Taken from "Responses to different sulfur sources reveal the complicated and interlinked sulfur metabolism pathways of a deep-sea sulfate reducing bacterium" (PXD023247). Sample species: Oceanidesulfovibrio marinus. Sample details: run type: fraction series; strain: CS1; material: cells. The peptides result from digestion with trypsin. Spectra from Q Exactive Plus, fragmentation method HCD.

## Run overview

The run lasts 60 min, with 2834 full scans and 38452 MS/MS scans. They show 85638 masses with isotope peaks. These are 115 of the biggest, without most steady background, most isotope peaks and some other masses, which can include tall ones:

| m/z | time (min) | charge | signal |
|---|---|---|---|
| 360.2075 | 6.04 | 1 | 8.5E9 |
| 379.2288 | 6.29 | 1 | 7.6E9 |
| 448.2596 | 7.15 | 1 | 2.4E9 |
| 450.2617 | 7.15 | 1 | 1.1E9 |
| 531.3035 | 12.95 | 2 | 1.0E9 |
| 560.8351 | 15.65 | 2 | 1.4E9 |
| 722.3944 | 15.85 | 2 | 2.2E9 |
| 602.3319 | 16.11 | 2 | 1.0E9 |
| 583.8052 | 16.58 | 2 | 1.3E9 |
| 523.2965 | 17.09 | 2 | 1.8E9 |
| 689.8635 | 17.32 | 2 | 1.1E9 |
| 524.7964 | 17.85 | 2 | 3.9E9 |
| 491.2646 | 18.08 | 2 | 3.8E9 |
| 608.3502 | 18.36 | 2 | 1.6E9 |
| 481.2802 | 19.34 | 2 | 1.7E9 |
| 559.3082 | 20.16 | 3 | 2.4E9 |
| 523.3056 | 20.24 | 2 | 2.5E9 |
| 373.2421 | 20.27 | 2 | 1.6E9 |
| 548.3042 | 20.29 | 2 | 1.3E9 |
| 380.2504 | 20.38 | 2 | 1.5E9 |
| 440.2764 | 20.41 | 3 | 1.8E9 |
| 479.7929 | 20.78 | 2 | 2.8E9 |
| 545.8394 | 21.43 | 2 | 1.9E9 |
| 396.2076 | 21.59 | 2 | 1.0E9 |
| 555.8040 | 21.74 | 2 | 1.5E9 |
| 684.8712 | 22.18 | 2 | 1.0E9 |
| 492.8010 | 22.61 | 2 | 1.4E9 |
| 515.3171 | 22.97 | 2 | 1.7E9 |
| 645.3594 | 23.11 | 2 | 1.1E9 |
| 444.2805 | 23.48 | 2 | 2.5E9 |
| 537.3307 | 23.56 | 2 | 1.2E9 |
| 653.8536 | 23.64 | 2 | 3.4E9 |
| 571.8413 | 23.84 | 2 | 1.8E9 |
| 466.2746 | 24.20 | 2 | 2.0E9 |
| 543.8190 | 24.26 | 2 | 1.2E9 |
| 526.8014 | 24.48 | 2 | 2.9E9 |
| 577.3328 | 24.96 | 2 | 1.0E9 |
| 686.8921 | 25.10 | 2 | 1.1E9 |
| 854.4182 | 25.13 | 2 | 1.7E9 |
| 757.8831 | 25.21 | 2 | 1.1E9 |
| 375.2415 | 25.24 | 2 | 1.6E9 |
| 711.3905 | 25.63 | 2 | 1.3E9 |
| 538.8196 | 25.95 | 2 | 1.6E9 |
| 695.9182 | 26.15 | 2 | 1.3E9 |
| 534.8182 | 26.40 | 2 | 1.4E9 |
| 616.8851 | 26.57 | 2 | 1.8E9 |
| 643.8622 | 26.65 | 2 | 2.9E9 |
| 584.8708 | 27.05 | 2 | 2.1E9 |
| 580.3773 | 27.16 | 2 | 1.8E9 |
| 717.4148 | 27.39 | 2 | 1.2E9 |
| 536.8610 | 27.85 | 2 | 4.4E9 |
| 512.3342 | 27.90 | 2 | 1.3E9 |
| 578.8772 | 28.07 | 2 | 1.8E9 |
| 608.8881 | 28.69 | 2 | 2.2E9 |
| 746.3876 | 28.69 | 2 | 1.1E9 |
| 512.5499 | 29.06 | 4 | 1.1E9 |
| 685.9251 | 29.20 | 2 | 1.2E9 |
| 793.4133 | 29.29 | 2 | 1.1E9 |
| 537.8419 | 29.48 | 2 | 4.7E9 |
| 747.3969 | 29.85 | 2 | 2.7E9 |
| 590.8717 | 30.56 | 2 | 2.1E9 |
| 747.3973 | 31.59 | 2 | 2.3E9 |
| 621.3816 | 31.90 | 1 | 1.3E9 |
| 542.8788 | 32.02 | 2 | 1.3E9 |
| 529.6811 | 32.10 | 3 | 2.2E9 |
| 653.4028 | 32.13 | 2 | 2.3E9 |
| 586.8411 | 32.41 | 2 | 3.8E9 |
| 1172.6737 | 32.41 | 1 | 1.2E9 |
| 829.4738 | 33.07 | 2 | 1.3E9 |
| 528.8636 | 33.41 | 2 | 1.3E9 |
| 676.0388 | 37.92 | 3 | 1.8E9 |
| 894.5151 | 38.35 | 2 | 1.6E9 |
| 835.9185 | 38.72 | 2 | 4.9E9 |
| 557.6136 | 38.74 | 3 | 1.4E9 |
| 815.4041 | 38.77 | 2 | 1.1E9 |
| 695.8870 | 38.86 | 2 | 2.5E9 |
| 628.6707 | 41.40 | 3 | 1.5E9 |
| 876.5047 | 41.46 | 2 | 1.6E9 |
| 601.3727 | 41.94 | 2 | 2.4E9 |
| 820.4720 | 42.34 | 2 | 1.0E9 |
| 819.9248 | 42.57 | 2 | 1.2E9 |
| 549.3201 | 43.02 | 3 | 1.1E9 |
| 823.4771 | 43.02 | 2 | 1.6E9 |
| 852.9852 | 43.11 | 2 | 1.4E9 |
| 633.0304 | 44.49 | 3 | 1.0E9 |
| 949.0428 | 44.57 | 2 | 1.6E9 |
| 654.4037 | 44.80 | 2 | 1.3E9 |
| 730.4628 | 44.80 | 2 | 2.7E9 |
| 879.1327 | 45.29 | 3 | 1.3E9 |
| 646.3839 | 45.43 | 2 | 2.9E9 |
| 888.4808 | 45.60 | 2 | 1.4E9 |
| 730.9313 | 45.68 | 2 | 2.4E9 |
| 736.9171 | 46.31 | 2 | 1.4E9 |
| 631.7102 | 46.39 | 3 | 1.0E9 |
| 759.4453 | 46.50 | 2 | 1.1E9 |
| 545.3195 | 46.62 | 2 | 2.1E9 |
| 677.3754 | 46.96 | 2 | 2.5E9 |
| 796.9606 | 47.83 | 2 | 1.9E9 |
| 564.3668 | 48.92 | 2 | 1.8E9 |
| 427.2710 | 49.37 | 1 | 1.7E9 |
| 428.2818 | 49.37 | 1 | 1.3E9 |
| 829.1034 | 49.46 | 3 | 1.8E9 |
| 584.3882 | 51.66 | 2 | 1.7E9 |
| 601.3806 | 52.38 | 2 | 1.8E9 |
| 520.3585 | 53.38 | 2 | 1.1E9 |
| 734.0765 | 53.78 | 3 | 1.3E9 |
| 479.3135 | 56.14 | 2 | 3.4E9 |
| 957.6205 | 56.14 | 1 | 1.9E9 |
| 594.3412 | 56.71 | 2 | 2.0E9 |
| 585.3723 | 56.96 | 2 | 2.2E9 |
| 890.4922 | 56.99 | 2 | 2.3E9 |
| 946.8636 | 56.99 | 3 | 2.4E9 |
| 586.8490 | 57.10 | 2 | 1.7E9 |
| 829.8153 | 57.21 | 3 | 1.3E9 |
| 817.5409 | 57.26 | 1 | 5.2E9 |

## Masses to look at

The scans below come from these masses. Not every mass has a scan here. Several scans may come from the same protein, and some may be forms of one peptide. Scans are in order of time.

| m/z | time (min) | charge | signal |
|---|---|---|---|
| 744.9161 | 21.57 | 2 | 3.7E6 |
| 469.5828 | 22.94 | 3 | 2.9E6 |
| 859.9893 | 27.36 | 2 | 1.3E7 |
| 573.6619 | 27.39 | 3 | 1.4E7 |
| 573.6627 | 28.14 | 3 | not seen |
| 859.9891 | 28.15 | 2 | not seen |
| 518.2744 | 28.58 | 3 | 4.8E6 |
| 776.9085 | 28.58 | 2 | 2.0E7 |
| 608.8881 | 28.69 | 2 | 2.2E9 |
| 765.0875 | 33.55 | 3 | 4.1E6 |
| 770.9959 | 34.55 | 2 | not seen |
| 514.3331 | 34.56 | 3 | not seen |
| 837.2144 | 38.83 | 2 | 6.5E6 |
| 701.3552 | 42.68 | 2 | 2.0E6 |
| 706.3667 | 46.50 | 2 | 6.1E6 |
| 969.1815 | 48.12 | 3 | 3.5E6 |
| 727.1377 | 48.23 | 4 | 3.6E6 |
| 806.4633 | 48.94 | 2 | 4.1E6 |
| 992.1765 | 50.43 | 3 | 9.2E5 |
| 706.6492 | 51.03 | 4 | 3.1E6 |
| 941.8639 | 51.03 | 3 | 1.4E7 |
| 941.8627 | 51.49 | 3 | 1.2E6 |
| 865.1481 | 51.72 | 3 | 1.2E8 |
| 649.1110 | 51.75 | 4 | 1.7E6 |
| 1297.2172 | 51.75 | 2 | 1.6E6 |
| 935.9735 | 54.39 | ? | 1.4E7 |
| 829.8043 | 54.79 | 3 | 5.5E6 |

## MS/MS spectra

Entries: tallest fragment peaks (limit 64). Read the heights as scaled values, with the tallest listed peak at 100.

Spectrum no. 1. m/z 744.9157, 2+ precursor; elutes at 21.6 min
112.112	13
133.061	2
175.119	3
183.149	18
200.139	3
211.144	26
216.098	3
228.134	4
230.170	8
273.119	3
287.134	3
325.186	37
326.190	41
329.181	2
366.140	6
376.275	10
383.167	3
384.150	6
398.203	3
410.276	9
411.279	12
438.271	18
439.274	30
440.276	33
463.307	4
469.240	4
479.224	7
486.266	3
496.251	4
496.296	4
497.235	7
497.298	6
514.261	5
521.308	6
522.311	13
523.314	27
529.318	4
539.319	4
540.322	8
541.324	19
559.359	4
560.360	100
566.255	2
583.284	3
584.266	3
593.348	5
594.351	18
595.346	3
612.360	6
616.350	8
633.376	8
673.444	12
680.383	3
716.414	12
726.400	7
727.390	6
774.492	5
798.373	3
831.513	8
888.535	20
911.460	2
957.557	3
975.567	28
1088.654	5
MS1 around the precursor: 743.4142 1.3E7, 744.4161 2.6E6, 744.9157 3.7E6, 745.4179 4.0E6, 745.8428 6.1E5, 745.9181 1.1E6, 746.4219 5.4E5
Interpreted peaks: 216.10 = GGT internal | 230.17 = intact tag | 273.12 = GTN internal | 287.13 = b(4) | 329.18 = TNL internal | 376.28 = y(1) | 383.17 = b(5)-H2O | 384.15 = b(5)-NH3 | 463.31 = y(2) | 486.27 = a(6) | 496.25 = b(6)-H2O | 497.24 = b(6)-NH3 | 514.26 = b(6) | 560.36 = y(3) | 583.28 = b(7)-H2O | 584.27 = b(7)-NH3 | 673.44 = y(4) | 774.49 = y(5) | 798.37 = b(10)-H2O | 831.51 = y(6) | 888.54 = y(7) | 911.46 = b(11)-H2O | 957.56 = y(8)-H2O | 975.57 = y(8) | 1088.65 = y(9)
Putative IDs:
1. GAGTNLSGGTIPSK(tmt), 0.99

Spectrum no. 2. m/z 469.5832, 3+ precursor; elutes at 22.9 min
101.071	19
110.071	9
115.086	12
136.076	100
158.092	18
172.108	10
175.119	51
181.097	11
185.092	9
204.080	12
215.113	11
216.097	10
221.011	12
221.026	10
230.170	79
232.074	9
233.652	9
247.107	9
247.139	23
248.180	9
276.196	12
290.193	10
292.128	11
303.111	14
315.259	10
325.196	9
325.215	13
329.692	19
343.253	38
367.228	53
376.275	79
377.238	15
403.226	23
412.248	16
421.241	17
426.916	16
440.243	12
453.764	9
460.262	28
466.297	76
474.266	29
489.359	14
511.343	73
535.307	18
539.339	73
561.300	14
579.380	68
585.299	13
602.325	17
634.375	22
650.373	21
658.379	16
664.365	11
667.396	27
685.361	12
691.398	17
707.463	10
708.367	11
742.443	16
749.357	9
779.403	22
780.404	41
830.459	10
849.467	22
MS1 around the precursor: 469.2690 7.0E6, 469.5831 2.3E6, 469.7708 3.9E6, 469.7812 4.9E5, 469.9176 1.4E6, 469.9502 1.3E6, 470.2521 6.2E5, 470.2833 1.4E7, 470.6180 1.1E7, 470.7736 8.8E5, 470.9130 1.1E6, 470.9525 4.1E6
Interpreted peaks: 101.07 = imm. Q | 158.09 = y(1)-NH3 | 175.12 = y(1) | 230.17 = intact tag | 315.26 = a(1) | 343.25 = b(1) | 403.23 = y(3) | 474.27 = y(4) | 511.34 = b(3) | 585.30 = y(5)-NH3 | 602.33 = y(5) | 658.38 = b(4) | 685.36 = y(6)-CH4SO | 749.36 = y(6)
Putative IDs:
1. (tmt)-IPAM(ox)M(ox)QALDR, 0.99
Probably mixed in: (tmt)-HVLYQYK(tmt), 3+, precursor 470.28. Ions: 376.28 = y(1) | 466.30 = b(2) | 539.34 = y(2) | 579.38 = b(3) | 667.40 = y(3) | 742.44 = b(4) | 830.46 = y(4)

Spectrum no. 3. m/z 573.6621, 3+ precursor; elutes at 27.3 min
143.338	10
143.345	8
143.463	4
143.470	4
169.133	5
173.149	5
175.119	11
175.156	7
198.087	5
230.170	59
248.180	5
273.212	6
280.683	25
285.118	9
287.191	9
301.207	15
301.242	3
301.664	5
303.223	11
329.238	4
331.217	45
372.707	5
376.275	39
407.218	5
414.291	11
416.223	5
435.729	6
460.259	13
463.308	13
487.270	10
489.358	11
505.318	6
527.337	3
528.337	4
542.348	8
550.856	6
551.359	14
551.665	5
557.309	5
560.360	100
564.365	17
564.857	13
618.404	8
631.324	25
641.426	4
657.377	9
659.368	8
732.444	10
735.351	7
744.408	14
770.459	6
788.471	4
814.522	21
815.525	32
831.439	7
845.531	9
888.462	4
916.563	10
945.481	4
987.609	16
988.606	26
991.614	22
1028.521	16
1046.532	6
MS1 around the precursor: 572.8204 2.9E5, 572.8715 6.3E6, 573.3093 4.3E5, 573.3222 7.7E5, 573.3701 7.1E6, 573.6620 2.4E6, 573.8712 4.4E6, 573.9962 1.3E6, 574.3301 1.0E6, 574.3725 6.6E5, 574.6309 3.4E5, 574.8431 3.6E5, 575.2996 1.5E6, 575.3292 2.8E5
Against scan 1, this peptide measures about 230.15 Da heavier. The peaks in common include scan 1's y(1), y(2) and y(3). Moved by the same mass: scan 1's b(6) to 744.41.
Interpreted peaks: 230.17 = intact tag | 280.68 = y(3)^2 | 287.19 = b(1) | 376.28 = y(1) | 463.31 = y(2) | 542.35 = y(3)-H2O | 560.36 = y(3) | 631.32 = b(5) | 744.41 = b(6) | 831.44 = b(7) | 888.46 = b(8) | 945.48 = b(9) | 1028.52 = b(10)-H2O | 1046.53 = b(10)
Putative IDs:
1. (tmt)-GAGTN(deam)LSGGTIPSK(tmt), 0.95

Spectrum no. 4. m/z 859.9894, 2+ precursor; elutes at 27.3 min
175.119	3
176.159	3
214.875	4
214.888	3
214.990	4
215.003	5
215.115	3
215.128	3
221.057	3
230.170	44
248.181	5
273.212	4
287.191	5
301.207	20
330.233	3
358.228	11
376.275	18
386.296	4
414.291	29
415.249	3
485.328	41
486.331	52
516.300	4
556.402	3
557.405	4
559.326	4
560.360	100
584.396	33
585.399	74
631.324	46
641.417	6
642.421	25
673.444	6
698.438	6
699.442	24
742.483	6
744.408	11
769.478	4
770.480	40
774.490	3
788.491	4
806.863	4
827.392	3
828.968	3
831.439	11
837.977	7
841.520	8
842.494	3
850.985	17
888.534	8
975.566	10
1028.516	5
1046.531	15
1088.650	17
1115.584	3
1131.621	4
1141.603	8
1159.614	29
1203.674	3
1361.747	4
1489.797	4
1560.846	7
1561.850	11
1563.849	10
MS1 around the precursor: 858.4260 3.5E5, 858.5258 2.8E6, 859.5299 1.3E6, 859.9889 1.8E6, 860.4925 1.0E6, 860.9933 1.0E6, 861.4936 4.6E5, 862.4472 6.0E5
Same neutral mass as scan 3, in a different charge state and at about the same time. Recurring here: that scan's b(1), b(5), b(6), b(7), b(10), y(1) and y(3).
Interpreted peaks: 230.17 = intact tag | 287.19 = b(1) | 330.23 = a(2) | 358.23 = b(2) | 376.28 = y(1) | 415.25 = b(3) | 516.30 = b(4) | 560.36 = y(3) | 631.32 = b(5) | 673.44 = y(4) | 744.41 = b(6) | 774.49 = y(5) | 831.44 = b(7) | 850.99 = parent-H2O^2 | 888.53 = y(7) | 975.57 = y(8) | 1028.52 = b(10)-H2O | 1046.53 = b(10) | 1088.65 = y(9) | 1131.62 = a(11) | 1141.60 = b(11)-H2O | 1159.61 = b(11) | 1203.67 = y(10) | 1361.75 = y(12)
Putative IDs:
1. (tmt)-GAGTN(deam)LSGGTIPSK(tmt), 0.99

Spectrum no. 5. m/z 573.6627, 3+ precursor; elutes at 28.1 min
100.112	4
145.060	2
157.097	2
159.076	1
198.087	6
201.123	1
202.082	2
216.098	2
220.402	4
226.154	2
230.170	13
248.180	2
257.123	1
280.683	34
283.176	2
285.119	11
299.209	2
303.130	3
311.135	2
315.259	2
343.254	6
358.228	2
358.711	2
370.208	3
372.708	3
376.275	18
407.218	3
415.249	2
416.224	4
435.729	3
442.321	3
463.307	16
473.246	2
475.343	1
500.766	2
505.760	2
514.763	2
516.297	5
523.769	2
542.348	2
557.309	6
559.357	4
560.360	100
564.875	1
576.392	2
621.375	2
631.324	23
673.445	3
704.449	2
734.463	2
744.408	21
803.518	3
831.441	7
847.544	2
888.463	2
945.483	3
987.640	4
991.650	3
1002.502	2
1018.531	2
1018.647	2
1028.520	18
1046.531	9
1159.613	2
The same precursor as scan 3. Recurring here: that scan's b(7), b(8), b(9), b(10), y(1), y(2), y(3) and y(3)^2.
Interpreted peaks: 145.06 = SG internal | 159.08 = GT internal | 198.09 = GGT-H2O internal | 201.12 = LS internal | 202.08 = SGG internal | 216.10 = GGT internal | 230.17 = intact tag | 280.68 = y(3)^2 | 303.13 = SGGT internal | 358.23 = b(2) | 376.28 = y(1) | 415.25 = b(3) | 463.31 = y(2) | 516.30 = b(4) | 542.35 = y(3)-H2O | 560.36 = y(3) | 631.32 = b(5) | 673.45 = y(4) | 744.41 = b(6) | 831.44 = b(7) | 888.46 = b(8) | 945.48 = b(9) | 1018.53 = a(10) | 1028.52 = b(10)-H2O | 1046.53 = b(10) | 1159.61 = b(11)
Putative IDs:
1. (tmt)-GAGTN(deam)LSGGTIPSK(tmt), 0.99

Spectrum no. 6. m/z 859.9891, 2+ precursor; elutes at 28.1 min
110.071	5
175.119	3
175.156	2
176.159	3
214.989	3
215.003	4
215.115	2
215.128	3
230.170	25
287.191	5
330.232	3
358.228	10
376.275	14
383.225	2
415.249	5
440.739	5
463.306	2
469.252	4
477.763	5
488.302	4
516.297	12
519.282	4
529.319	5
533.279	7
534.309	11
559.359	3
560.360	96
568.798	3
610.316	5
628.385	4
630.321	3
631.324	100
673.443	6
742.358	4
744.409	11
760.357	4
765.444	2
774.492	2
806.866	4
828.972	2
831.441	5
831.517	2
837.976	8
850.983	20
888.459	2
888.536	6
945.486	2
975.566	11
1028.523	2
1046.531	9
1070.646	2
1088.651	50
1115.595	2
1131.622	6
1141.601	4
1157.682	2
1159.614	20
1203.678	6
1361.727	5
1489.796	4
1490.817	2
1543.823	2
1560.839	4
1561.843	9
Same precursor as scan 4. The peaks in common include scan 4's y(1), y(3), y(4), y(5), y(7), y(8), y(9) and y(10).
Interpreted peaks: 230.17 = intact tag | 287.19 = b(1) | 330.23 = a(2) | 358.23 = b(2) | 376.28 = y(1) | 415.25 = b(3) | 463.31 = y(2) | 488.30 = a(4) | 516.30 = b(4) | 560.36 = y(3) | 631.32 = b(5) | 673.44 = y(4) | 744.41 = b(6) | 774.49 = y(5) | 831.44 = b(7) | 831.52 = y(6) | 850.98 = parent-H2O^2 | 888.46 = b(8) | 888.54 = y(7) | 945.49 = b(9) | 975.57 = y(8) | 1028.52 = b(10)-H2O | 1046.53 = b(10) | 1070.65 = y(9)-H2O | 1088.65 = y(9) | 1131.62 = a(11) | 1141.60 = b(11)-H2O | 1159.61 = b(11) | 1203.68 = y(10)
Putative IDs:
1. (tmt)-GAGTN(deam)LSGGTIPSK(tmt), 0.99

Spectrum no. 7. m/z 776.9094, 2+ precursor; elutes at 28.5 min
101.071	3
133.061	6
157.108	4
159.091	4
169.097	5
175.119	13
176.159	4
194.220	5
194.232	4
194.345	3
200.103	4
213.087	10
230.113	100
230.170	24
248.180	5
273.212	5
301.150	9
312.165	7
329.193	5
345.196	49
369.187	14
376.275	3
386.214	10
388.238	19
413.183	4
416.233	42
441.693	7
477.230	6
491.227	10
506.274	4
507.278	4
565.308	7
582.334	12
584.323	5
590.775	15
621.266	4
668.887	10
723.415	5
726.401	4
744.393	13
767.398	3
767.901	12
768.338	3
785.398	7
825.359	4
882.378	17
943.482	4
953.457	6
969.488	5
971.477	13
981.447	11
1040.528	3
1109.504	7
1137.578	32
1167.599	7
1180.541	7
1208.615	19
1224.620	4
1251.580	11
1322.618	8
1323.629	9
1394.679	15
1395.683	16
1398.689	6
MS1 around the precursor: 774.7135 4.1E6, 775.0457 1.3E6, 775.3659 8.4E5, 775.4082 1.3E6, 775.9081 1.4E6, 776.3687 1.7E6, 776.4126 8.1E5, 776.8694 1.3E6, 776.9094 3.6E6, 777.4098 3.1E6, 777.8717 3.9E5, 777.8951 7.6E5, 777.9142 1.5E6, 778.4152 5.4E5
Interpreted peaks: 157.11 = y(1)-H2O | 159.09 = imm. W | 169.10 = AP internal | 175.12 = y(1) | 230.17 = intact tag | 312.17 = y(3)-NH3 | 329.19 = y(3) | 345.20 = b(1) | 369.19 = y(4)-NH3 | 386.21 = y(4) | 388.24 = a(2) | 416.23 = b(2) | 565.31 = y(6)-NH3 | 582.33 = y(6) | 584.32 = b(4) | 767.90 = parent-H2O^2 | 785.40 = b(7) | 943.48 = a(8) | 953.46 = b(8)-H2O | 969.49 = y(10) | 971.48 = b(8) | 1040.53 = y(11) | 1137.58 = y(12) | 1167.60 = b(10) | 1208.62 = y(13) | 1224.62 = b(11)
Putative IDs:
1. (tmt)-DAPAGGSWPVGPGR, 0.99

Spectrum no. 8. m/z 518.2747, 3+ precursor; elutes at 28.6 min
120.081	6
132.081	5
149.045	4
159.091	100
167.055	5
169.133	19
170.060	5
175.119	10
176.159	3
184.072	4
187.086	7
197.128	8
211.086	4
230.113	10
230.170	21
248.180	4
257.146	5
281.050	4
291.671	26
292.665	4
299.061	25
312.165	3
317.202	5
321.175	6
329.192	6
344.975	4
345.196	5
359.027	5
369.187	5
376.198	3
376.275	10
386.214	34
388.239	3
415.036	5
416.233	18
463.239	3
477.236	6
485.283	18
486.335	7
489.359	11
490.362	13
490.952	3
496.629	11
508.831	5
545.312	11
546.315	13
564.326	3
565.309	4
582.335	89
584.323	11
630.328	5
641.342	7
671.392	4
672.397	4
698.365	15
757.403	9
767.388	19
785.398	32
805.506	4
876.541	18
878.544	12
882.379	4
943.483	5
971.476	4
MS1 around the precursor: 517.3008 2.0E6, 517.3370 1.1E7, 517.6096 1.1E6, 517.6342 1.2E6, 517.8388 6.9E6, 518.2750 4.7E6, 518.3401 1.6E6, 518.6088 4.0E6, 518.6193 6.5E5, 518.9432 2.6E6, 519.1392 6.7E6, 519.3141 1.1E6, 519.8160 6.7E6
The same neutral mass as scan 7, at another charge and at about the same time. Shared peaks include scan 7's b(2), b(4), b(7), b(8), y(1), y(3), y(4) and y(6).
Interpreted peaks: 159.09 = imm. W | 169.13 = PV-CO internal | 175.12 = y(1) | 197.13 = PV internal | 230.17 = intact tag | 291.67 = y(6)^2 | 312.17 = y(3)-NH3 | 317.20 = a(1) | 329.19 = y(3) | 345.20 = b(1) | 369.19 = y(4)-NH3 | 376.20 = y(7)-NH3^2 | 386.21 = y(4) | 388.24 = a(2) | 416.23 = b(2) | 485.28 = y(5) | 565.31 = y(6)-NH3 | 582.34 = y(6) | 584.32 = b(4) | 641.34 = b(5) | 698.37 = b(6) | 757.40 = a(7) | 767.39 = b(7)-H2O | 785.40 = b(7) | 943.48 = a(8) | 971.48 = b(8)
Putative IDs:
1. (tmt)-DAPAGGSWPVGPGR, 0.99

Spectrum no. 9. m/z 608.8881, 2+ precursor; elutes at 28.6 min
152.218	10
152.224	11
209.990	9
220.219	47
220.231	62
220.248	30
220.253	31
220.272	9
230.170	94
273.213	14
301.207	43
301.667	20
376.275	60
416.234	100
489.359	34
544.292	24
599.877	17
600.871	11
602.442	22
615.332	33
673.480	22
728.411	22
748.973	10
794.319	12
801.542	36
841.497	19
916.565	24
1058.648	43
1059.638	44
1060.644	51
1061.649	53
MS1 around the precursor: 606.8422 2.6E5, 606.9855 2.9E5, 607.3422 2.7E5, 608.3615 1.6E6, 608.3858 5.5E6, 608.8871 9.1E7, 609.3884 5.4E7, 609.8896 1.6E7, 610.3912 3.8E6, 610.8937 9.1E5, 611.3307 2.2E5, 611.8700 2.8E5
Interpreted peaks: 230.17 = intact tag | 273.21 = a(1) | 301.21 = b(1) | 376.28 = y(1) | 416.23 = b(2) | 489.36 = y(2) | 544.29 = b(3) | 599.88 = parent-H2O^2 | 602.44 = y(3) | 615.33 = b(4) | 673.48 = y(4) | 728.41 = b(5) | 801.54 = y(5) | 841.50 = b(6) | 916.57 = y(6)
Putative IDs:
1. (tmt)-ADQALLK(tmt), 0.99

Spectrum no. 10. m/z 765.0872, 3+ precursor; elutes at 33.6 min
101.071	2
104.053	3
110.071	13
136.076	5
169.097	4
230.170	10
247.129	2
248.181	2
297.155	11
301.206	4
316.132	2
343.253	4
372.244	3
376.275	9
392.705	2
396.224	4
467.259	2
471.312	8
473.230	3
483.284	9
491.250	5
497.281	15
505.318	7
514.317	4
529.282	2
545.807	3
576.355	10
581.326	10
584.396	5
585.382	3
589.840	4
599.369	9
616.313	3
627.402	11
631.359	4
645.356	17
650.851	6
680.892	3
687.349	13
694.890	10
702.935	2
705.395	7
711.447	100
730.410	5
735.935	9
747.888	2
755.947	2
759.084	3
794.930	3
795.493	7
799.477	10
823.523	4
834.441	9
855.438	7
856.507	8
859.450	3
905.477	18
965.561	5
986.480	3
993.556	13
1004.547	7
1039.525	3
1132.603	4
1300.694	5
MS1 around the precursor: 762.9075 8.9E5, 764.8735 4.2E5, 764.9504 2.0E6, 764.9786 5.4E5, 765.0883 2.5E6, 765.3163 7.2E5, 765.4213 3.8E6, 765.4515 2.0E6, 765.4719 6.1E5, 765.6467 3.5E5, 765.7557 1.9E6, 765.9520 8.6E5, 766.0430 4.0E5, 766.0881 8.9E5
Interpreted peaks: 101.07 = imm. Q | 110.07 = imm. H | 169.10 = PA internal | 230.17 = intact tag | 297.16 = PAQ internal | 343.25 = b(1) | 376.28 = y(1) | 396.22 = PAQV internal | 467.26 = PAQVA internal | 497.28 = b(7)^2 | 505.32 = y(2) | 545.81 = b(8)^2 | 576.36 = y(3) | 581.33 = b(9)^2 | 585.38 = b(3) | 645.36 = b(10)^2 | 650.85 = y(10)^2 | 694.89 = b(11)^2 | 705.40 = y(4) | 730.41 = b(12)^2 | 747.89 = y(12)^2 | 759.08 = parent-H2O^3 | 794.93 = b(13)^2 | 799.48 = b(5) | 834.44 = y(5) | 859.45 = b(14)^2 | 905.48 = y(6) | 965.56 = a(7) | 993.56 = b(7) | 1004.55 = y(7) | 1132.60 = y(8) | 1300.69 = y(10)
Putative IDs:
1. (tmt)-LIEVDGHPAQVAEEAEK(tmt), 0.99

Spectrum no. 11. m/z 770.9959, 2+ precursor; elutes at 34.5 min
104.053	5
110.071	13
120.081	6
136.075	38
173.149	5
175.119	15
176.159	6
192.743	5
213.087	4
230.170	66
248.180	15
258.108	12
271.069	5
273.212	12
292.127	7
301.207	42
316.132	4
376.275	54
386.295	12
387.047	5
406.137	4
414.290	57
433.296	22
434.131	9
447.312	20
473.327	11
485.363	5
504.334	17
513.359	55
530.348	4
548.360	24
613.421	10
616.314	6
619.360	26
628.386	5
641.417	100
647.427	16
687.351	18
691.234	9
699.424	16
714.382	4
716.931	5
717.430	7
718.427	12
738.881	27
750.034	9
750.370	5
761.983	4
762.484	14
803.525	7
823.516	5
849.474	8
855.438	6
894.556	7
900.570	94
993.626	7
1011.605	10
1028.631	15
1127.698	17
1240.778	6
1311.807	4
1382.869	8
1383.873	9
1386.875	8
Interpreted peaks: 230.17 = intact tag | 273.21 = a(1) | 301.21 = b(1) | 376.28 = y(1) | 386.30 = a(2) | 414.29 = b(2) | 447.31 = y(2) | 485.36 = a(3) | 513.36 = b(3) | 530.35 = y(3)-H2O | 548.36 = y(3) | 613.42 = a(4) | 641.42 = b(4) | 647.43 = y(4) | 761.98 = parent-H2O^2 | 762.48 = parent-NH3^2 | 803.53 = y(6) | 894.56 = b(7) | 900.57 = y(7) | 993.63 = b(8) | 1011.61 = y(8)-NH3 | 1028.63 = y(8) | 1127.70 = y(9) | 1240.78 = y(10)
Putative IDs:
1. (tmt)-AIVQPGVVTAK(tmt), 0.99

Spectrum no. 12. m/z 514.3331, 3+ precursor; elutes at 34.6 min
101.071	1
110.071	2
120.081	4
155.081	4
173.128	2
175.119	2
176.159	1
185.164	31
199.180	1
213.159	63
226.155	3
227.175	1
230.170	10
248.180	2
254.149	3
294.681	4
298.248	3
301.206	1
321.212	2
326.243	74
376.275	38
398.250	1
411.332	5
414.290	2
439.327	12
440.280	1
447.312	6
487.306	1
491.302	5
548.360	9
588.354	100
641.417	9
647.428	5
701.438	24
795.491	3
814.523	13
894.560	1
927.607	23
The same neutral mass as scan 11, in a different charge state and at about the same time. Recurring here: that scan's b(1), b(2), b(4), b(7), y(1), y(2), y(3) and y(4).
Interpreted peaks: 101.07 = imm. Q | 230.17 = intact tag | 301.21 = b(1) | 376.28 = y(1) | 414.29 = b(2) | 447.31 = y(2) | 548.36 = y(3) | 641.42 = b(4) | 647.43 = y(4) | 795.49 = b(6) | 894.56 = b(7)
Putative IDs:
1. (tmt)-AIVQPGVVTAK(tmt), 0.99

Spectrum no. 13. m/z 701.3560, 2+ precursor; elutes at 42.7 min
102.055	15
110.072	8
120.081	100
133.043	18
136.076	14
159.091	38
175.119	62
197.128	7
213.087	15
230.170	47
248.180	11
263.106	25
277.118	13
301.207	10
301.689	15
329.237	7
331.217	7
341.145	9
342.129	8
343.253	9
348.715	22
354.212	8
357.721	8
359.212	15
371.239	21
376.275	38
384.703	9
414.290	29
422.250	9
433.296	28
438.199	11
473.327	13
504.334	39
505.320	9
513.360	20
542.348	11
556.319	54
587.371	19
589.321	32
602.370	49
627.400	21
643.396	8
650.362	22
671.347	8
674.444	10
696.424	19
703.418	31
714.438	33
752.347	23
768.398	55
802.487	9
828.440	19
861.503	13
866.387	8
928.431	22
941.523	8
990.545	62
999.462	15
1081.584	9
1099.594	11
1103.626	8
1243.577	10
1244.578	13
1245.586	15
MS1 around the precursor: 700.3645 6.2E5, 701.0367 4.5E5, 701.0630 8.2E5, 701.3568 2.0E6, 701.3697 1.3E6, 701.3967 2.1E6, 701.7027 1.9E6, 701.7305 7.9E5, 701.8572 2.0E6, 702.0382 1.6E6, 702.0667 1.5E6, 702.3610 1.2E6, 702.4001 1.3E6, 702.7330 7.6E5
Interpreted peaks: 102.06 = imm. E | 120.08 = imm. F | 175.12 = y(1) | 230.17 = intact tag | 331.22 = a(1) | 359.21 = b(1) | 371.24 = y(3)-H2O | 650.36 = y(5) | 752.35 = b(4) | 866.39 = b(5)
Putative IDs:
1. (tmt)-EFMDNFTIR, 0.50
2. something else, 0.50

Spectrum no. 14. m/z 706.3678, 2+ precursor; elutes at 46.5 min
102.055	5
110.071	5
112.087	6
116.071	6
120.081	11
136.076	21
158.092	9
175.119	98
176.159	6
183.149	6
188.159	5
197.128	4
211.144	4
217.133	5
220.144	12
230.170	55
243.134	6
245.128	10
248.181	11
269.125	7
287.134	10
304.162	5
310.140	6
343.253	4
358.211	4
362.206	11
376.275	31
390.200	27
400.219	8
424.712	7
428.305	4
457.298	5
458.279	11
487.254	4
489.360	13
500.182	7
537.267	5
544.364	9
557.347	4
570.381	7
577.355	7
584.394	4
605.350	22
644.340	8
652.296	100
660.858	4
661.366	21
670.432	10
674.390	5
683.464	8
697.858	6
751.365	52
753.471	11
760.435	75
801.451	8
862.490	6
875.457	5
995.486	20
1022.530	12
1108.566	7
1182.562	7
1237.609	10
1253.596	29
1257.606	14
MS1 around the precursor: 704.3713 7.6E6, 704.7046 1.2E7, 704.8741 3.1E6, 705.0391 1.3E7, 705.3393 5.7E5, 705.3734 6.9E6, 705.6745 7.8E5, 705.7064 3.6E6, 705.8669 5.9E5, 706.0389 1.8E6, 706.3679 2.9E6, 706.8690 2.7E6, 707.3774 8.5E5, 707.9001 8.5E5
Interpreted peaks: 102.06 = imm. E | 112.09 = imm. R-NH3 | 120.08 = imm. F | 158.09 = y(1)-NH3 | 175.12 = y(1) | 197.13 = VP internal | 217.13 = PF-CO internal | 230.17 = intact tag | 243.13 = IE internal | 245.13 = PF internal | 287.13 = y(2)-NH3 | 304.16 = y(2) | 358.21 = PFI internal | 362.21 = a(1) | 390.20 = b(1) | 400.22 = y(3)-NH3 | 487.25 = PFIE internal | 537.27 = b(2) | 644.34 = y(5)-NH3 | 652.30 = b(3) | 661.37 = y(5) | 697.86 = parent-NH3^2 | 751.37 = b(4) | 760.44 = y(6) | 875.46 = y(7) | 995.49 = b(6) | 1022.53 = y(8) | 1108.57 = b(7) | 1237.61 = b(8)
Putative IDs:
1. (tmt)-C(cam)FDVPFIER, 0.99

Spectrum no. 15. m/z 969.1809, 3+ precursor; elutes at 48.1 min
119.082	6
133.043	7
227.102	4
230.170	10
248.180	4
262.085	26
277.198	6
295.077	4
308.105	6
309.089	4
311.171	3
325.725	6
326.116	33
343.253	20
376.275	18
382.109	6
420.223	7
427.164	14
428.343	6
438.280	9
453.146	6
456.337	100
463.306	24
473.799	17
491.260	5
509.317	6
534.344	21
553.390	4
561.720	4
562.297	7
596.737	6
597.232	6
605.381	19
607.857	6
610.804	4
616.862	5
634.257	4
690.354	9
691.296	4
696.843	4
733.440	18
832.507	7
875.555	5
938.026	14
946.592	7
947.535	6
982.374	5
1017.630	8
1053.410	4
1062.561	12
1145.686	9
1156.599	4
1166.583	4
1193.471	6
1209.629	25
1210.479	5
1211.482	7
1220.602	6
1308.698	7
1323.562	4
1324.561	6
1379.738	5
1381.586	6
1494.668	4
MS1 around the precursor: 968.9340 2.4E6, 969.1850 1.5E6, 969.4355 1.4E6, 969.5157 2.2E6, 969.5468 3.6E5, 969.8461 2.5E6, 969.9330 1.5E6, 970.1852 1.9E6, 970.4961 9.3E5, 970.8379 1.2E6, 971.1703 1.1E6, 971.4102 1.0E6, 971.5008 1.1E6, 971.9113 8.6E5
Interpreted peaks: 230.17 = intact tag | 295.08 = M(ox)M(ox) internal | 343.25 = b(1) | 376.28 = y(1) | 382.11 = SM(ox)M(ox) internal | 420.22 = PPPQ internal | 428.34 = a(2) | 453.15 = SM(ox)M(ox)A internal | 456.34 = b(2) | 463.31 = y(2) | 491.26 = PPPQA internal | 534.34 = y(3) | 553.39 = b(3) | 562.30 = PPPQAA internal | 605.38 = y(4) | 733.44 = y(5) | 832.51 = y(6) | 875.56 = b(6) | 946.59 = b(7) | 947.54 = y(7) | 1017.63 = b(8) | 1062.56 = y(8) | 1145.69 = b(9) | 1209.63 = y(9) | 1308.70 = y(10)
Putative IDs:
1. (tmt)-LIPPPQAAQSM(ox)M(ox)AVFDDVQAASK(tmt), 0.99

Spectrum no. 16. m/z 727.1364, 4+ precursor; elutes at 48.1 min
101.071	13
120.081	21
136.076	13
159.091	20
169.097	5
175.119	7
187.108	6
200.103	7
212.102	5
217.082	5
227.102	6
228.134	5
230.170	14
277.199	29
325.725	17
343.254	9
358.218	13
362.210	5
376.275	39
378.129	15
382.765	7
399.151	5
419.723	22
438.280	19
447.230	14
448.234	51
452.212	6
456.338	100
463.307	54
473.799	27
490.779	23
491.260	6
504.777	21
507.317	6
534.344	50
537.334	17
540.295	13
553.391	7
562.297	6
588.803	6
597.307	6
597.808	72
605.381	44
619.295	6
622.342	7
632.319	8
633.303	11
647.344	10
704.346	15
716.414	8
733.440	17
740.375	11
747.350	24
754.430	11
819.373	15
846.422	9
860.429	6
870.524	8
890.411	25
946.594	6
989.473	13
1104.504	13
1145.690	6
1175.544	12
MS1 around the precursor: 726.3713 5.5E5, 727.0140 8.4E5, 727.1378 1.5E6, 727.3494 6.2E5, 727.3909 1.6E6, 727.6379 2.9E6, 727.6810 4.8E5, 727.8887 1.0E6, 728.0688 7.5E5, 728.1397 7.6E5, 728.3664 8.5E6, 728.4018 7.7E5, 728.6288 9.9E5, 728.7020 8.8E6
The same neutral mass as scan 15, in a different charge state and at about the same time. Shared peaks include that scan's b(3), b(7), b(9), y(1), y(2), y(3), y(4) and y(5).
Interpreted peaks: 101.07 = imm. Q | 120.08 = imm. F | 230.17 = intact tag | 343.25 = b(1) | 358.22 = y(5)-H2O^2 | 376.28 = y(1) | 378.13 = FDD internal | 456.34 = b(2) | 463.31 = y(2) | 491.26 = PPPQA internal | 534.34 = y(3) | 553.39 = b(3) | 562.30 = PPPQAA internal | 605.38 = y(4) | 716.41 = y(5)-NH3 | 733.44 = y(5) | 946.59 = b(7) | 1145.69 = b(9)
Putative IDs:
1. (tmt)-LIPPPQAAQSM(ox)M(ox)AVFDDVQAASK(tmt), 0.90
Probably mixed in: (tmt)-EEMQVSEQEIDFYFR, 3+, precursor 727.01. Ions: 175.12 = y(1) | 619.30 = b(3) | 632.32 = y(4) | 747.35 = b(4) | 846.42 = b(5) | 860.43 = y(6) | 989.47 = y(7)

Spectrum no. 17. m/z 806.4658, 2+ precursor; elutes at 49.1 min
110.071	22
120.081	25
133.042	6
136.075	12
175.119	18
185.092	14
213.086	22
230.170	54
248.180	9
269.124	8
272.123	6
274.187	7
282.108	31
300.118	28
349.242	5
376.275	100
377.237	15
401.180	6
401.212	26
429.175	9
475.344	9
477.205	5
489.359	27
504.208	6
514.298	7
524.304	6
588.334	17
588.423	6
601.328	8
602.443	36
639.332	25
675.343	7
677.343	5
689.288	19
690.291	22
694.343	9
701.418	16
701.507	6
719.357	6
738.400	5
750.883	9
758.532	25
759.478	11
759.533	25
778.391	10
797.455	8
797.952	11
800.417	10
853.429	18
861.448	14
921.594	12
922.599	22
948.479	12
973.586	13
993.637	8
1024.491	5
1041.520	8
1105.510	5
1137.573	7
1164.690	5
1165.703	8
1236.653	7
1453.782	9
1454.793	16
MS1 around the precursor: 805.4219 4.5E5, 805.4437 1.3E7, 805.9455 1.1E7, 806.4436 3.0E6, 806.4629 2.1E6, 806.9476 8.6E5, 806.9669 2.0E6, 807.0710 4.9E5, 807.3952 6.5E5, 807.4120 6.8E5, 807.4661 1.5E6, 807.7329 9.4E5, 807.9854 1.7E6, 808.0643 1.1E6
Interpreted peaks: 120.08 = imm. F | 230.17 = intact tag | 272.12 = VDG internal | 349.24 = a(1) | 376.28 = y(1) | 377.24 = b(1) | 475.34 = y(2) | 524.30 = b(2) | 588.42 = y(3) | 639.33 = b(3) | 738.40 = b(4) | 797.46 = parent-H2O^2 | 797.95 = parent-NH3^2 | 853.43 = b(5) | 973.59 = y(7) | 1024.49 = b(7) | 1137.57 = b(8) | 1236.65 = b(9)
Putative IDs:
1. (tmt)-FFDVDGNLVK(tmt), 0.99

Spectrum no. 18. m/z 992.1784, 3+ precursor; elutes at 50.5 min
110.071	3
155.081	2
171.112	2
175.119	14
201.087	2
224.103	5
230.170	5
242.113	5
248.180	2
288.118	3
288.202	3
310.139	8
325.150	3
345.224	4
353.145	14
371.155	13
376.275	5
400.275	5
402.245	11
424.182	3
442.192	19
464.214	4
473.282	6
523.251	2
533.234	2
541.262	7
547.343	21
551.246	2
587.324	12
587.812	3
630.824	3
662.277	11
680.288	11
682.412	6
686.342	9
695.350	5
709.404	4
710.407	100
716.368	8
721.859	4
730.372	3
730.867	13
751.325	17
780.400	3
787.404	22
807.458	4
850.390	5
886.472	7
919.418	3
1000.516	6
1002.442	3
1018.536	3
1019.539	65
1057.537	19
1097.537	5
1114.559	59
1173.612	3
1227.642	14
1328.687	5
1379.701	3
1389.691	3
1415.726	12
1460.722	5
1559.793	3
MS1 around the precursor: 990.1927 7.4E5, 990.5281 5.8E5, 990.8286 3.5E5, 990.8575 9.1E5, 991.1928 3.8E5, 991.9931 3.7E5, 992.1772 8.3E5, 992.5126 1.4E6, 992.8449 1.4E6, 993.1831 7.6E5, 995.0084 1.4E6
Interpreted peaks: 155.08 = PG internal | 171.11 = AV internal | 175.12 = y(1) | 201.09 = Q(deam)A internal | 224.10 = PGS-H2O internal | 230.17 = intact tag | 242.11 = PGS internal | 288.12 = SQ(deam)A internal | 288.20 = y(2) | 310.14 = PPD internal | 345.22 = y(3) | 371.16 = PGSQ(deam) internal | 400.28 = b(2) | 402.25 = y(4) | 442.19 = PGSQ(deam)A internal | 464.21 = PPDPG internal | 473.28 = y(5) | 541.26 = PGSQ(deam)AV internal | 547.34 = b(3) | 551.25 = PPDPGS internal | 587.32 = y(6) | 682.41 = a(4) | 710.41 = b(4) | 716.37 = y(7) | 787.40 = y(8) | 807.46 = b(5) | 886.47 = y(9) | 1000.52 = y(10) | 1019.54 = b(7) | 1057.54 = y(11) | 1097.54 = y(12)-NH3 | 1114.56 = y(12) | 1173.61 = b(9) | 1227.64 = y(13) | 1328.69 = y(14) | 1389.69 = b(11) | 1415.73 = y(15) | 1460.72 = b(12) | 1559.79 = b(13)
Putative IDs:
1. (tmt)-GLFYPPDPGSQ(deam)AVSTLGGNVAENAGGLR, 0.90

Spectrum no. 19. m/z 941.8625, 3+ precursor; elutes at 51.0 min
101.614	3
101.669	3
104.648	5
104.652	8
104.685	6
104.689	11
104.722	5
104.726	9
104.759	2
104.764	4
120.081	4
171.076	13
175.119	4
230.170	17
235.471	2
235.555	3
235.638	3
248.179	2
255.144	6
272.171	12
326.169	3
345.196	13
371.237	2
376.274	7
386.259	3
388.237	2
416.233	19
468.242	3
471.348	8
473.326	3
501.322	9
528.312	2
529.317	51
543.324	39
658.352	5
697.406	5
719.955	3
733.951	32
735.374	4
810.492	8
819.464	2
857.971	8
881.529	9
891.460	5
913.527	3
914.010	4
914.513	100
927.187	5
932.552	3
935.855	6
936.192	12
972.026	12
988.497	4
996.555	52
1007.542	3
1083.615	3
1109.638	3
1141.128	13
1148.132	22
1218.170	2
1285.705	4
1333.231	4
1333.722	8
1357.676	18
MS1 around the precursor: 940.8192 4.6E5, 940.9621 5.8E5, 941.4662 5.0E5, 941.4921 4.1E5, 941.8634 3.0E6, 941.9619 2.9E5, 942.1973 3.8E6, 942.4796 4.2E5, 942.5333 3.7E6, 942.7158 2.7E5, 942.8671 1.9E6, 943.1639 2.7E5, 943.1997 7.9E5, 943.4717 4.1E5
Interpreted peaks: 175.12 = y(1) | 230.17 = intact tag | 255.14 = y(2)-NH3 | 272.17 = y(2) | 345.20 = b(1) | 371.24 = y(3) | 388.24 = a(2) | 416.23 = b(2) | 468.24 = PALAN(deam) internal | 471.35 = LK(tmt) internal | 501.32 = a(3) | 529.32 = b(3) | 543.32 = y(5) | 658.35 = y(6) | 697.41 = b(5) | 733.95 = b(10)^2 | 810.49 = b(6) | 857.97 = y(13)^2 | 881.53 = b(7) | 914.51 = y(14)^2 | 935.86 = parent-H2O^3 | 936.19 = parent-NH3^3 | 972.03 = y(15)^2 | 996.56 = b(8) | 1007.54 = y(16)^2 | 1083.62 = b(16)^2 | 1109.64 = b(9) | 1141.13 = b(17)^2 | 1148.13 = y(19)^2 | 1218.17 = b(19)-H2O^2 | 1357.68 = y(12)
Putative IDs:
1. (tmt)-DALPALAN(deam)LK(tmt)PTC(cam)VLEDATVPR, 0.99

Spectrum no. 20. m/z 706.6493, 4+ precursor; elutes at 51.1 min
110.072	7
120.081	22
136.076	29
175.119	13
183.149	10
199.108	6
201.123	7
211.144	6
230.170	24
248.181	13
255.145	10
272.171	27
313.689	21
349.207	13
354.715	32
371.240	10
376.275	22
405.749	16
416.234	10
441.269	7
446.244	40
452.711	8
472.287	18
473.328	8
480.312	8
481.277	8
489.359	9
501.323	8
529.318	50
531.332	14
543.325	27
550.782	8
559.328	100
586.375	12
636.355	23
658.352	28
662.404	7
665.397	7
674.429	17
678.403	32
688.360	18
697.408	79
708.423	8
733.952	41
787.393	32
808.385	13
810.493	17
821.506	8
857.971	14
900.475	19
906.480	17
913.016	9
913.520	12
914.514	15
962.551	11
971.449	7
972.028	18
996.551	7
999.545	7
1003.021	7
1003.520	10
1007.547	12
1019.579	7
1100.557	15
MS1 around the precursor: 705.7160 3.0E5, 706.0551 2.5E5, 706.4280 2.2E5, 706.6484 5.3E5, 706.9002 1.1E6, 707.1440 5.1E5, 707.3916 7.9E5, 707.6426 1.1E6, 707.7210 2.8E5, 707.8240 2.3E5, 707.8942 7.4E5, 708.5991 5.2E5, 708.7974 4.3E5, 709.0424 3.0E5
The same neutral mass as scan 19, at another charge and at about the same time. Recurring here: that scan's y(2), y(3), y(5), y(6), y(13)^2, y(14)^2, y(15)^2 and y(16)^2.
Interpreted peaks: 175.12 = y(1) | 183.15 = LP-CO internal | 199.11 = PT internal | 201.12 = TV internal | 211.14 = LP internal | 230.17 = intact tag | 255.15 = y(2)-NH3 | 272.17 = y(2) | 371.24 = y(3) | 416.23 = b(2) | 472.29 = y(4) | 501.32 = a(3) | 529.32 = b(3) | 543.33 = y(5) | 586.38 = N(deam)LK(tmt) internal | 658.35 = y(6) | 697.41 = b(5) | 733.95 = b(10)^2 | 787.39 = y(7) | 810.49 = b(6) | 857.97 = y(13)^2 | 900.48 = y(8) | 913.02 = b(13)^2 | 913.52 = b(13)^2+i | 914.51 = y(14)^2 | 962.55 = b(14)^2 | 972.03 = y(15)^2 | 996.55 = b(8) | 999.55 = y(9) | 1007.55 = y(16)^2
Putative IDs:
1. (tmt)-DALPALAN(deam)LK(tmt)PTC(cam)VLEDATVPR, 0.99

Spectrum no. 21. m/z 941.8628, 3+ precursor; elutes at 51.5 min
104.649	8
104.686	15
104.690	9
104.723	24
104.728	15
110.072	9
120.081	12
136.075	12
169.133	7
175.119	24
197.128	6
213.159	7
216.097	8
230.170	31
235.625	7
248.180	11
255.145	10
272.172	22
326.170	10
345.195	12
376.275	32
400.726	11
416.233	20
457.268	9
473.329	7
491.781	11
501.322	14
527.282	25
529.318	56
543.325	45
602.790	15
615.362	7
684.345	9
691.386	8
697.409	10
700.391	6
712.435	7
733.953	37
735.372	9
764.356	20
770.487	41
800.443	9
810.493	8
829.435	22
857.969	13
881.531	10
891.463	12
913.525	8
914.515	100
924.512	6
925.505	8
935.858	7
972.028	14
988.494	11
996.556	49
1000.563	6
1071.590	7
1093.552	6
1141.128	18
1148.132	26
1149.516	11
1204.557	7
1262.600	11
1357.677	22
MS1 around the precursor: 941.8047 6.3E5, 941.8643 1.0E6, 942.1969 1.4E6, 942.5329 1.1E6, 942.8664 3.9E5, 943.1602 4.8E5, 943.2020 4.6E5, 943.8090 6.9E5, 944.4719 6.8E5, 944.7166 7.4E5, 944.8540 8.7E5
Same precursor as scan 19. The peaks in common include scan 19's y(1), y(2), y(5), y(12), y(13)^2, y(14)^2, y(15)^2 and y(19)^2.
Interpreted peaks: 169.13 = VP-CO internal | 175.12 = y(1) | 197.13 = VP internal | 213.16 = VL internal | 230.17 = intact tag | 255.15 = y(2)-NH3 | 272.17 = y(2) | 345.20 = b(1) | 416.23 = b(2) | 501.32 = a(3) | 529.32 = b(3) | 543.33 = y(5) | 697.41 = b(5) | 733.95 = b(10)^2 | 810.49 = b(6) | 857.97 = y(13)^2 | 881.53 = b(7) | 914.52 = y(14)^2 | 935.86 = parent-H2O^3 | 972.03 = y(15)^2 | 996.56 = b(8) | 1141.13 = b(17)^2 | 1148.13 = y(19)^2 | 1357.68 = y(12)
Putative IDs:
1. (tmt)-DALPALAN(deam)LK(tmt)PTC(cam)VLEDATVPR, 0.99

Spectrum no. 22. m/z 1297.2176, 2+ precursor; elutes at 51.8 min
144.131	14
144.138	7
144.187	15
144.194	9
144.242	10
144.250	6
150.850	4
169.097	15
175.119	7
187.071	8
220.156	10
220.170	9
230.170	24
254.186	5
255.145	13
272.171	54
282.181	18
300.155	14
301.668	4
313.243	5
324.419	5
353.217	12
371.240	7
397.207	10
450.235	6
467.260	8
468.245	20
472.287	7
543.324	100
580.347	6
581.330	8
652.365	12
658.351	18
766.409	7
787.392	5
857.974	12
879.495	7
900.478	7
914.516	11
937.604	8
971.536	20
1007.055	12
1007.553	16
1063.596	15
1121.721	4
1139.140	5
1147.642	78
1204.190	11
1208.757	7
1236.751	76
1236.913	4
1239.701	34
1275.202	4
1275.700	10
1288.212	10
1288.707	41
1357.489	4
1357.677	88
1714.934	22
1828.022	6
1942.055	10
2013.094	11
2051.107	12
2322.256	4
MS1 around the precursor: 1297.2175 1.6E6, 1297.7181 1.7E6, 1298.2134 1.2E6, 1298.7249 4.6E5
Against scan 19, this peptide measures about 230.15 Da lighter. Shared peaks include scan 19's y(1), y(2), y(3), y(5), y(6), y(12), y(13)^2 and y(14)^2. Shifted by that mass: scan 19's b(8) to 766.41, b(9) to 879.50.
Interpreted peaks: 169.10 = PA internal | 175.12 = y(1) | 187.07 = b(2) | 230.17 = intact tag | 255.15 = y(2)-NH3 | 272.17 = y(2) | 282.18 = ALP internal | 300.16 = b(3) | 353.22 = ALPA internal | 371.24 = y(3) | 397.21 = b(4) | 450.24 = b(5)-H2O | 467.26 = PALAN internal | 468.25 = b(5) | 472.29 = y(4) | 543.32 = y(5) | 580.35 = PALANL internal | 581.33 = b(6) | 652.37 = b(7) | 658.35 = y(6) | 766.41 = b(8) | 787.39 = y(7) | 857.97 = y(13)^2 | 879.50 = b(9) | 900.48 = y(8) | 914.52 = y(14)^2 | 971.54 = y(15)^2 | 1007.06 = y(16)^2 | 1007.55 = y(16)^2+i | 1063.60 = y(17)^2 | 1147.64 = y(19)^2 | 1204.19 = y(20)^2 | 1208.76 = a(10) | 1236.75 = b(10) | 1239.70 = y(21)^2 | 1288.21 = parent-H2O^2 | 1288.71 = parent-NH3^2 | 1357.68 = y(12) | 1714.93 = y(13) | 1828.02 = y(14) | 1942.06 = y(15) | 2013.09 = y(16) | 2051.11 = b(17) | 2322.26 = b(20)
Putative IDs:
1. DALPALANLK(tmt)PTC(cam)VLEDATVPR, 0.99

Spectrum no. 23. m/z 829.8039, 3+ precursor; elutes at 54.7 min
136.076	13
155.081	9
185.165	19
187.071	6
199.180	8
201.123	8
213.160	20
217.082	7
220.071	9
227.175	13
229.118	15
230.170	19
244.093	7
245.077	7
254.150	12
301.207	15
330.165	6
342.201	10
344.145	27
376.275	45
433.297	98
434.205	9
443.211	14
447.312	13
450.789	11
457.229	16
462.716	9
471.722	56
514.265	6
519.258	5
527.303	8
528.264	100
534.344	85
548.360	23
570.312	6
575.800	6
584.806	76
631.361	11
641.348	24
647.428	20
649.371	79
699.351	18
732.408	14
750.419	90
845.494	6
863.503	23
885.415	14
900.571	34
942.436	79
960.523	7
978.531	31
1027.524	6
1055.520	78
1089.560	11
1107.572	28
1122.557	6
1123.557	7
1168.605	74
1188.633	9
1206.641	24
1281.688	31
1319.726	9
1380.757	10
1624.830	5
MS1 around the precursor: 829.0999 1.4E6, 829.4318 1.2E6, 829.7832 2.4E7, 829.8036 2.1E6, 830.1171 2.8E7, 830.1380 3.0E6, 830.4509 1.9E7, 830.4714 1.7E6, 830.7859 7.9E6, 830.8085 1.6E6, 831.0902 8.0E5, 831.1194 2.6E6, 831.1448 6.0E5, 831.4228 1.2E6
Compared with scan 12, the neutral mass is about 946.41 Da heavier. Recurring here: scan 12's y(1), y(2), y(3) and y(4).
Interpreted peaks: 136.08 = imm. Y | 185.17 = a(2) | 213.16 = b(2) | 230.17 = intact tag | 342.20 = b(3) | 376.28 = y(1) | 447.31 = y(2) | 450.79 = y(7)^2 | 548.36 = y(3) | 647.43 = y(4) | 900.57 = y(7)
Putative IDs:
1. VIELNTDDLYAIVQPGVVTAK(tmt), 0.90

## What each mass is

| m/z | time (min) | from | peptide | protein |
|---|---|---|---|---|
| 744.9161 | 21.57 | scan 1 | GAGTNLSGGTIPSK(tmt) | FAD-binding protein (A0A6P1ZFW2) |
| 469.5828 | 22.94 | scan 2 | (tmt)-IPAM(ox)M(ox)QALDR | FAD-binding protein (A0A6P1ZFW2) |
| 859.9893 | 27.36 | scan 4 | (tmt)-GAGTN(deam)LSGGTIPSK(tmt) | FAD-binding protein (A0A6P1ZFW2) |
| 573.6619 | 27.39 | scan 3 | (tmt)-GAGTN(deam)LSGGTIPSK(tmt) | FAD-binding protein (A0A6P1ZFW2) |
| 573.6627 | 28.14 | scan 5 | (tmt)-GAGTN(deam)LSGGTIPSK(tmt) | FAD-binding protein (A0A6P1ZFW2) |
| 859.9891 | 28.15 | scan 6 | (tmt)-GAGTN(deam)LSGGTIPSK(tmt) | FAD-binding protein (A0A6P1ZFW2) |
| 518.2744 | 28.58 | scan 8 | (tmt)-DAPAGGSWPVGPGR | Exonuclease (A0ABX6NLB7) |
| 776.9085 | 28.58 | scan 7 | (tmt)-DAPAGGSWPVGPGR | Exonuclease (A0ABX6NLB7) |
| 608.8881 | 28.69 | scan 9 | (tmt)-ADQALLK(tmt) | FAD-binding protein (A0A6P1ZFW2) |
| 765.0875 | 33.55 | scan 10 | (tmt)-LIEVDGHPAQVAEEAEK(tmt) | FAD-binding protein (A0A6P1ZFW2) |
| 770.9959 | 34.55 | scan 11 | (tmt)-AIVQPGVVTAK(tmt) | FAD-binding protein (A0A6P1ZFW2) |
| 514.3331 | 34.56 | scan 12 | (tmt)-AIVQPGVVTAK(tmt) | FAD-binding protein (A0A6P1ZFW2) |
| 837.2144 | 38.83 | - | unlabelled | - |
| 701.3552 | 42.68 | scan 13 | (tmt)-EFMDNFTIR (uncertain) | FAD-binding protein (A0A6P1ZFW2), if the peptide is right |
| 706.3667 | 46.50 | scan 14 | (tmt)-C(cam)FDVPFIER | Exonuclease (A0ABX6NLB7) |
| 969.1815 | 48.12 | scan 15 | (tmt)-LIPPPQAAQSM(ox)M(ox)AVFDDVQAASK(tmt) | FAD-binding protein (A0A6P1ZFW2) |
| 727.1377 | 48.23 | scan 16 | (tmt)-LIPPPQAAQSM(ox)M(ox)AVFDDVQAASK(tmt) | FAD-binding protein (A0A6P1ZFW2) |
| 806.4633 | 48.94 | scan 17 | (tmt)-FFDVDGNLVK(tmt) | FAD-binding protein (A0A6P1ZFW2) |
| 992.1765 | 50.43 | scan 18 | (tmt)-GLFYPPDPGSQ(deam)AVSTLGGNVAENAGGLR | FAD-binding protein (A0A6P1ZFW2) |
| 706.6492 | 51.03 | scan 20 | (tmt)-DALPALAN(deam)LK(tmt)PTC(cam)VLEDATVPR | FAD-binding protein (A0A6P1ZFW2) |
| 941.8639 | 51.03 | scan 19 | (tmt)-DALPALAN(deam)LK(tmt)PTC(cam)VLEDATVPR | FAD-binding protein (A0A6P1ZFW2) |
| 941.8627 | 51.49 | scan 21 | (tmt)-DALPALAN(deam)LK(tmt)PTC(cam)VLEDATVPR | FAD-binding protein (A0A6P1ZFW2) |
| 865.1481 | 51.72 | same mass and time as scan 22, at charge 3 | DALPALANLK(tmt)PTC(cam)VLEDATVPR | FAD-binding protein (A0A6P1ZFW2) |
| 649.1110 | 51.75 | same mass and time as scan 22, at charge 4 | DALPALANLK(tmt)PTC(cam)VLEDATVPR | FAD-binding protein (A0A6P1ZFW2) |
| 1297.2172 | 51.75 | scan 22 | DALPALANLK(tmt)PTC(cam)VLEDATVPR | FAD-binding protein (A0A6P1ZFW2) |
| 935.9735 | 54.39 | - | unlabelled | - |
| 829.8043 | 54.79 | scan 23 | VIELNTDDLYAIVQPGVVTAK(tmt) | FAD-binding protein (A0A6P1ZFW2) |

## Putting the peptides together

- Scans 1, 2, 3, 4, 5, 6, 9, 10, 11, 12, 15, 16, 17, 18, 19, 20, 21, 22 and 23: 10 peptides of FAD-binding protein (DQK91_10490, A0A6P1ZFW2). These scans cover residues 2-8, 71-84, 97-117, 126-153, 169-178, 213-235, 278-294, 325-346 and 349-358 of its 463 residues. Scan 13 may belong here too.
- Scans 7, 8 and 14: 2 peptides of Exonuclease (E8L03_16520, A0ABX6NLB7). These scans cover residues 34-47 and 147-155 of its 281 residues.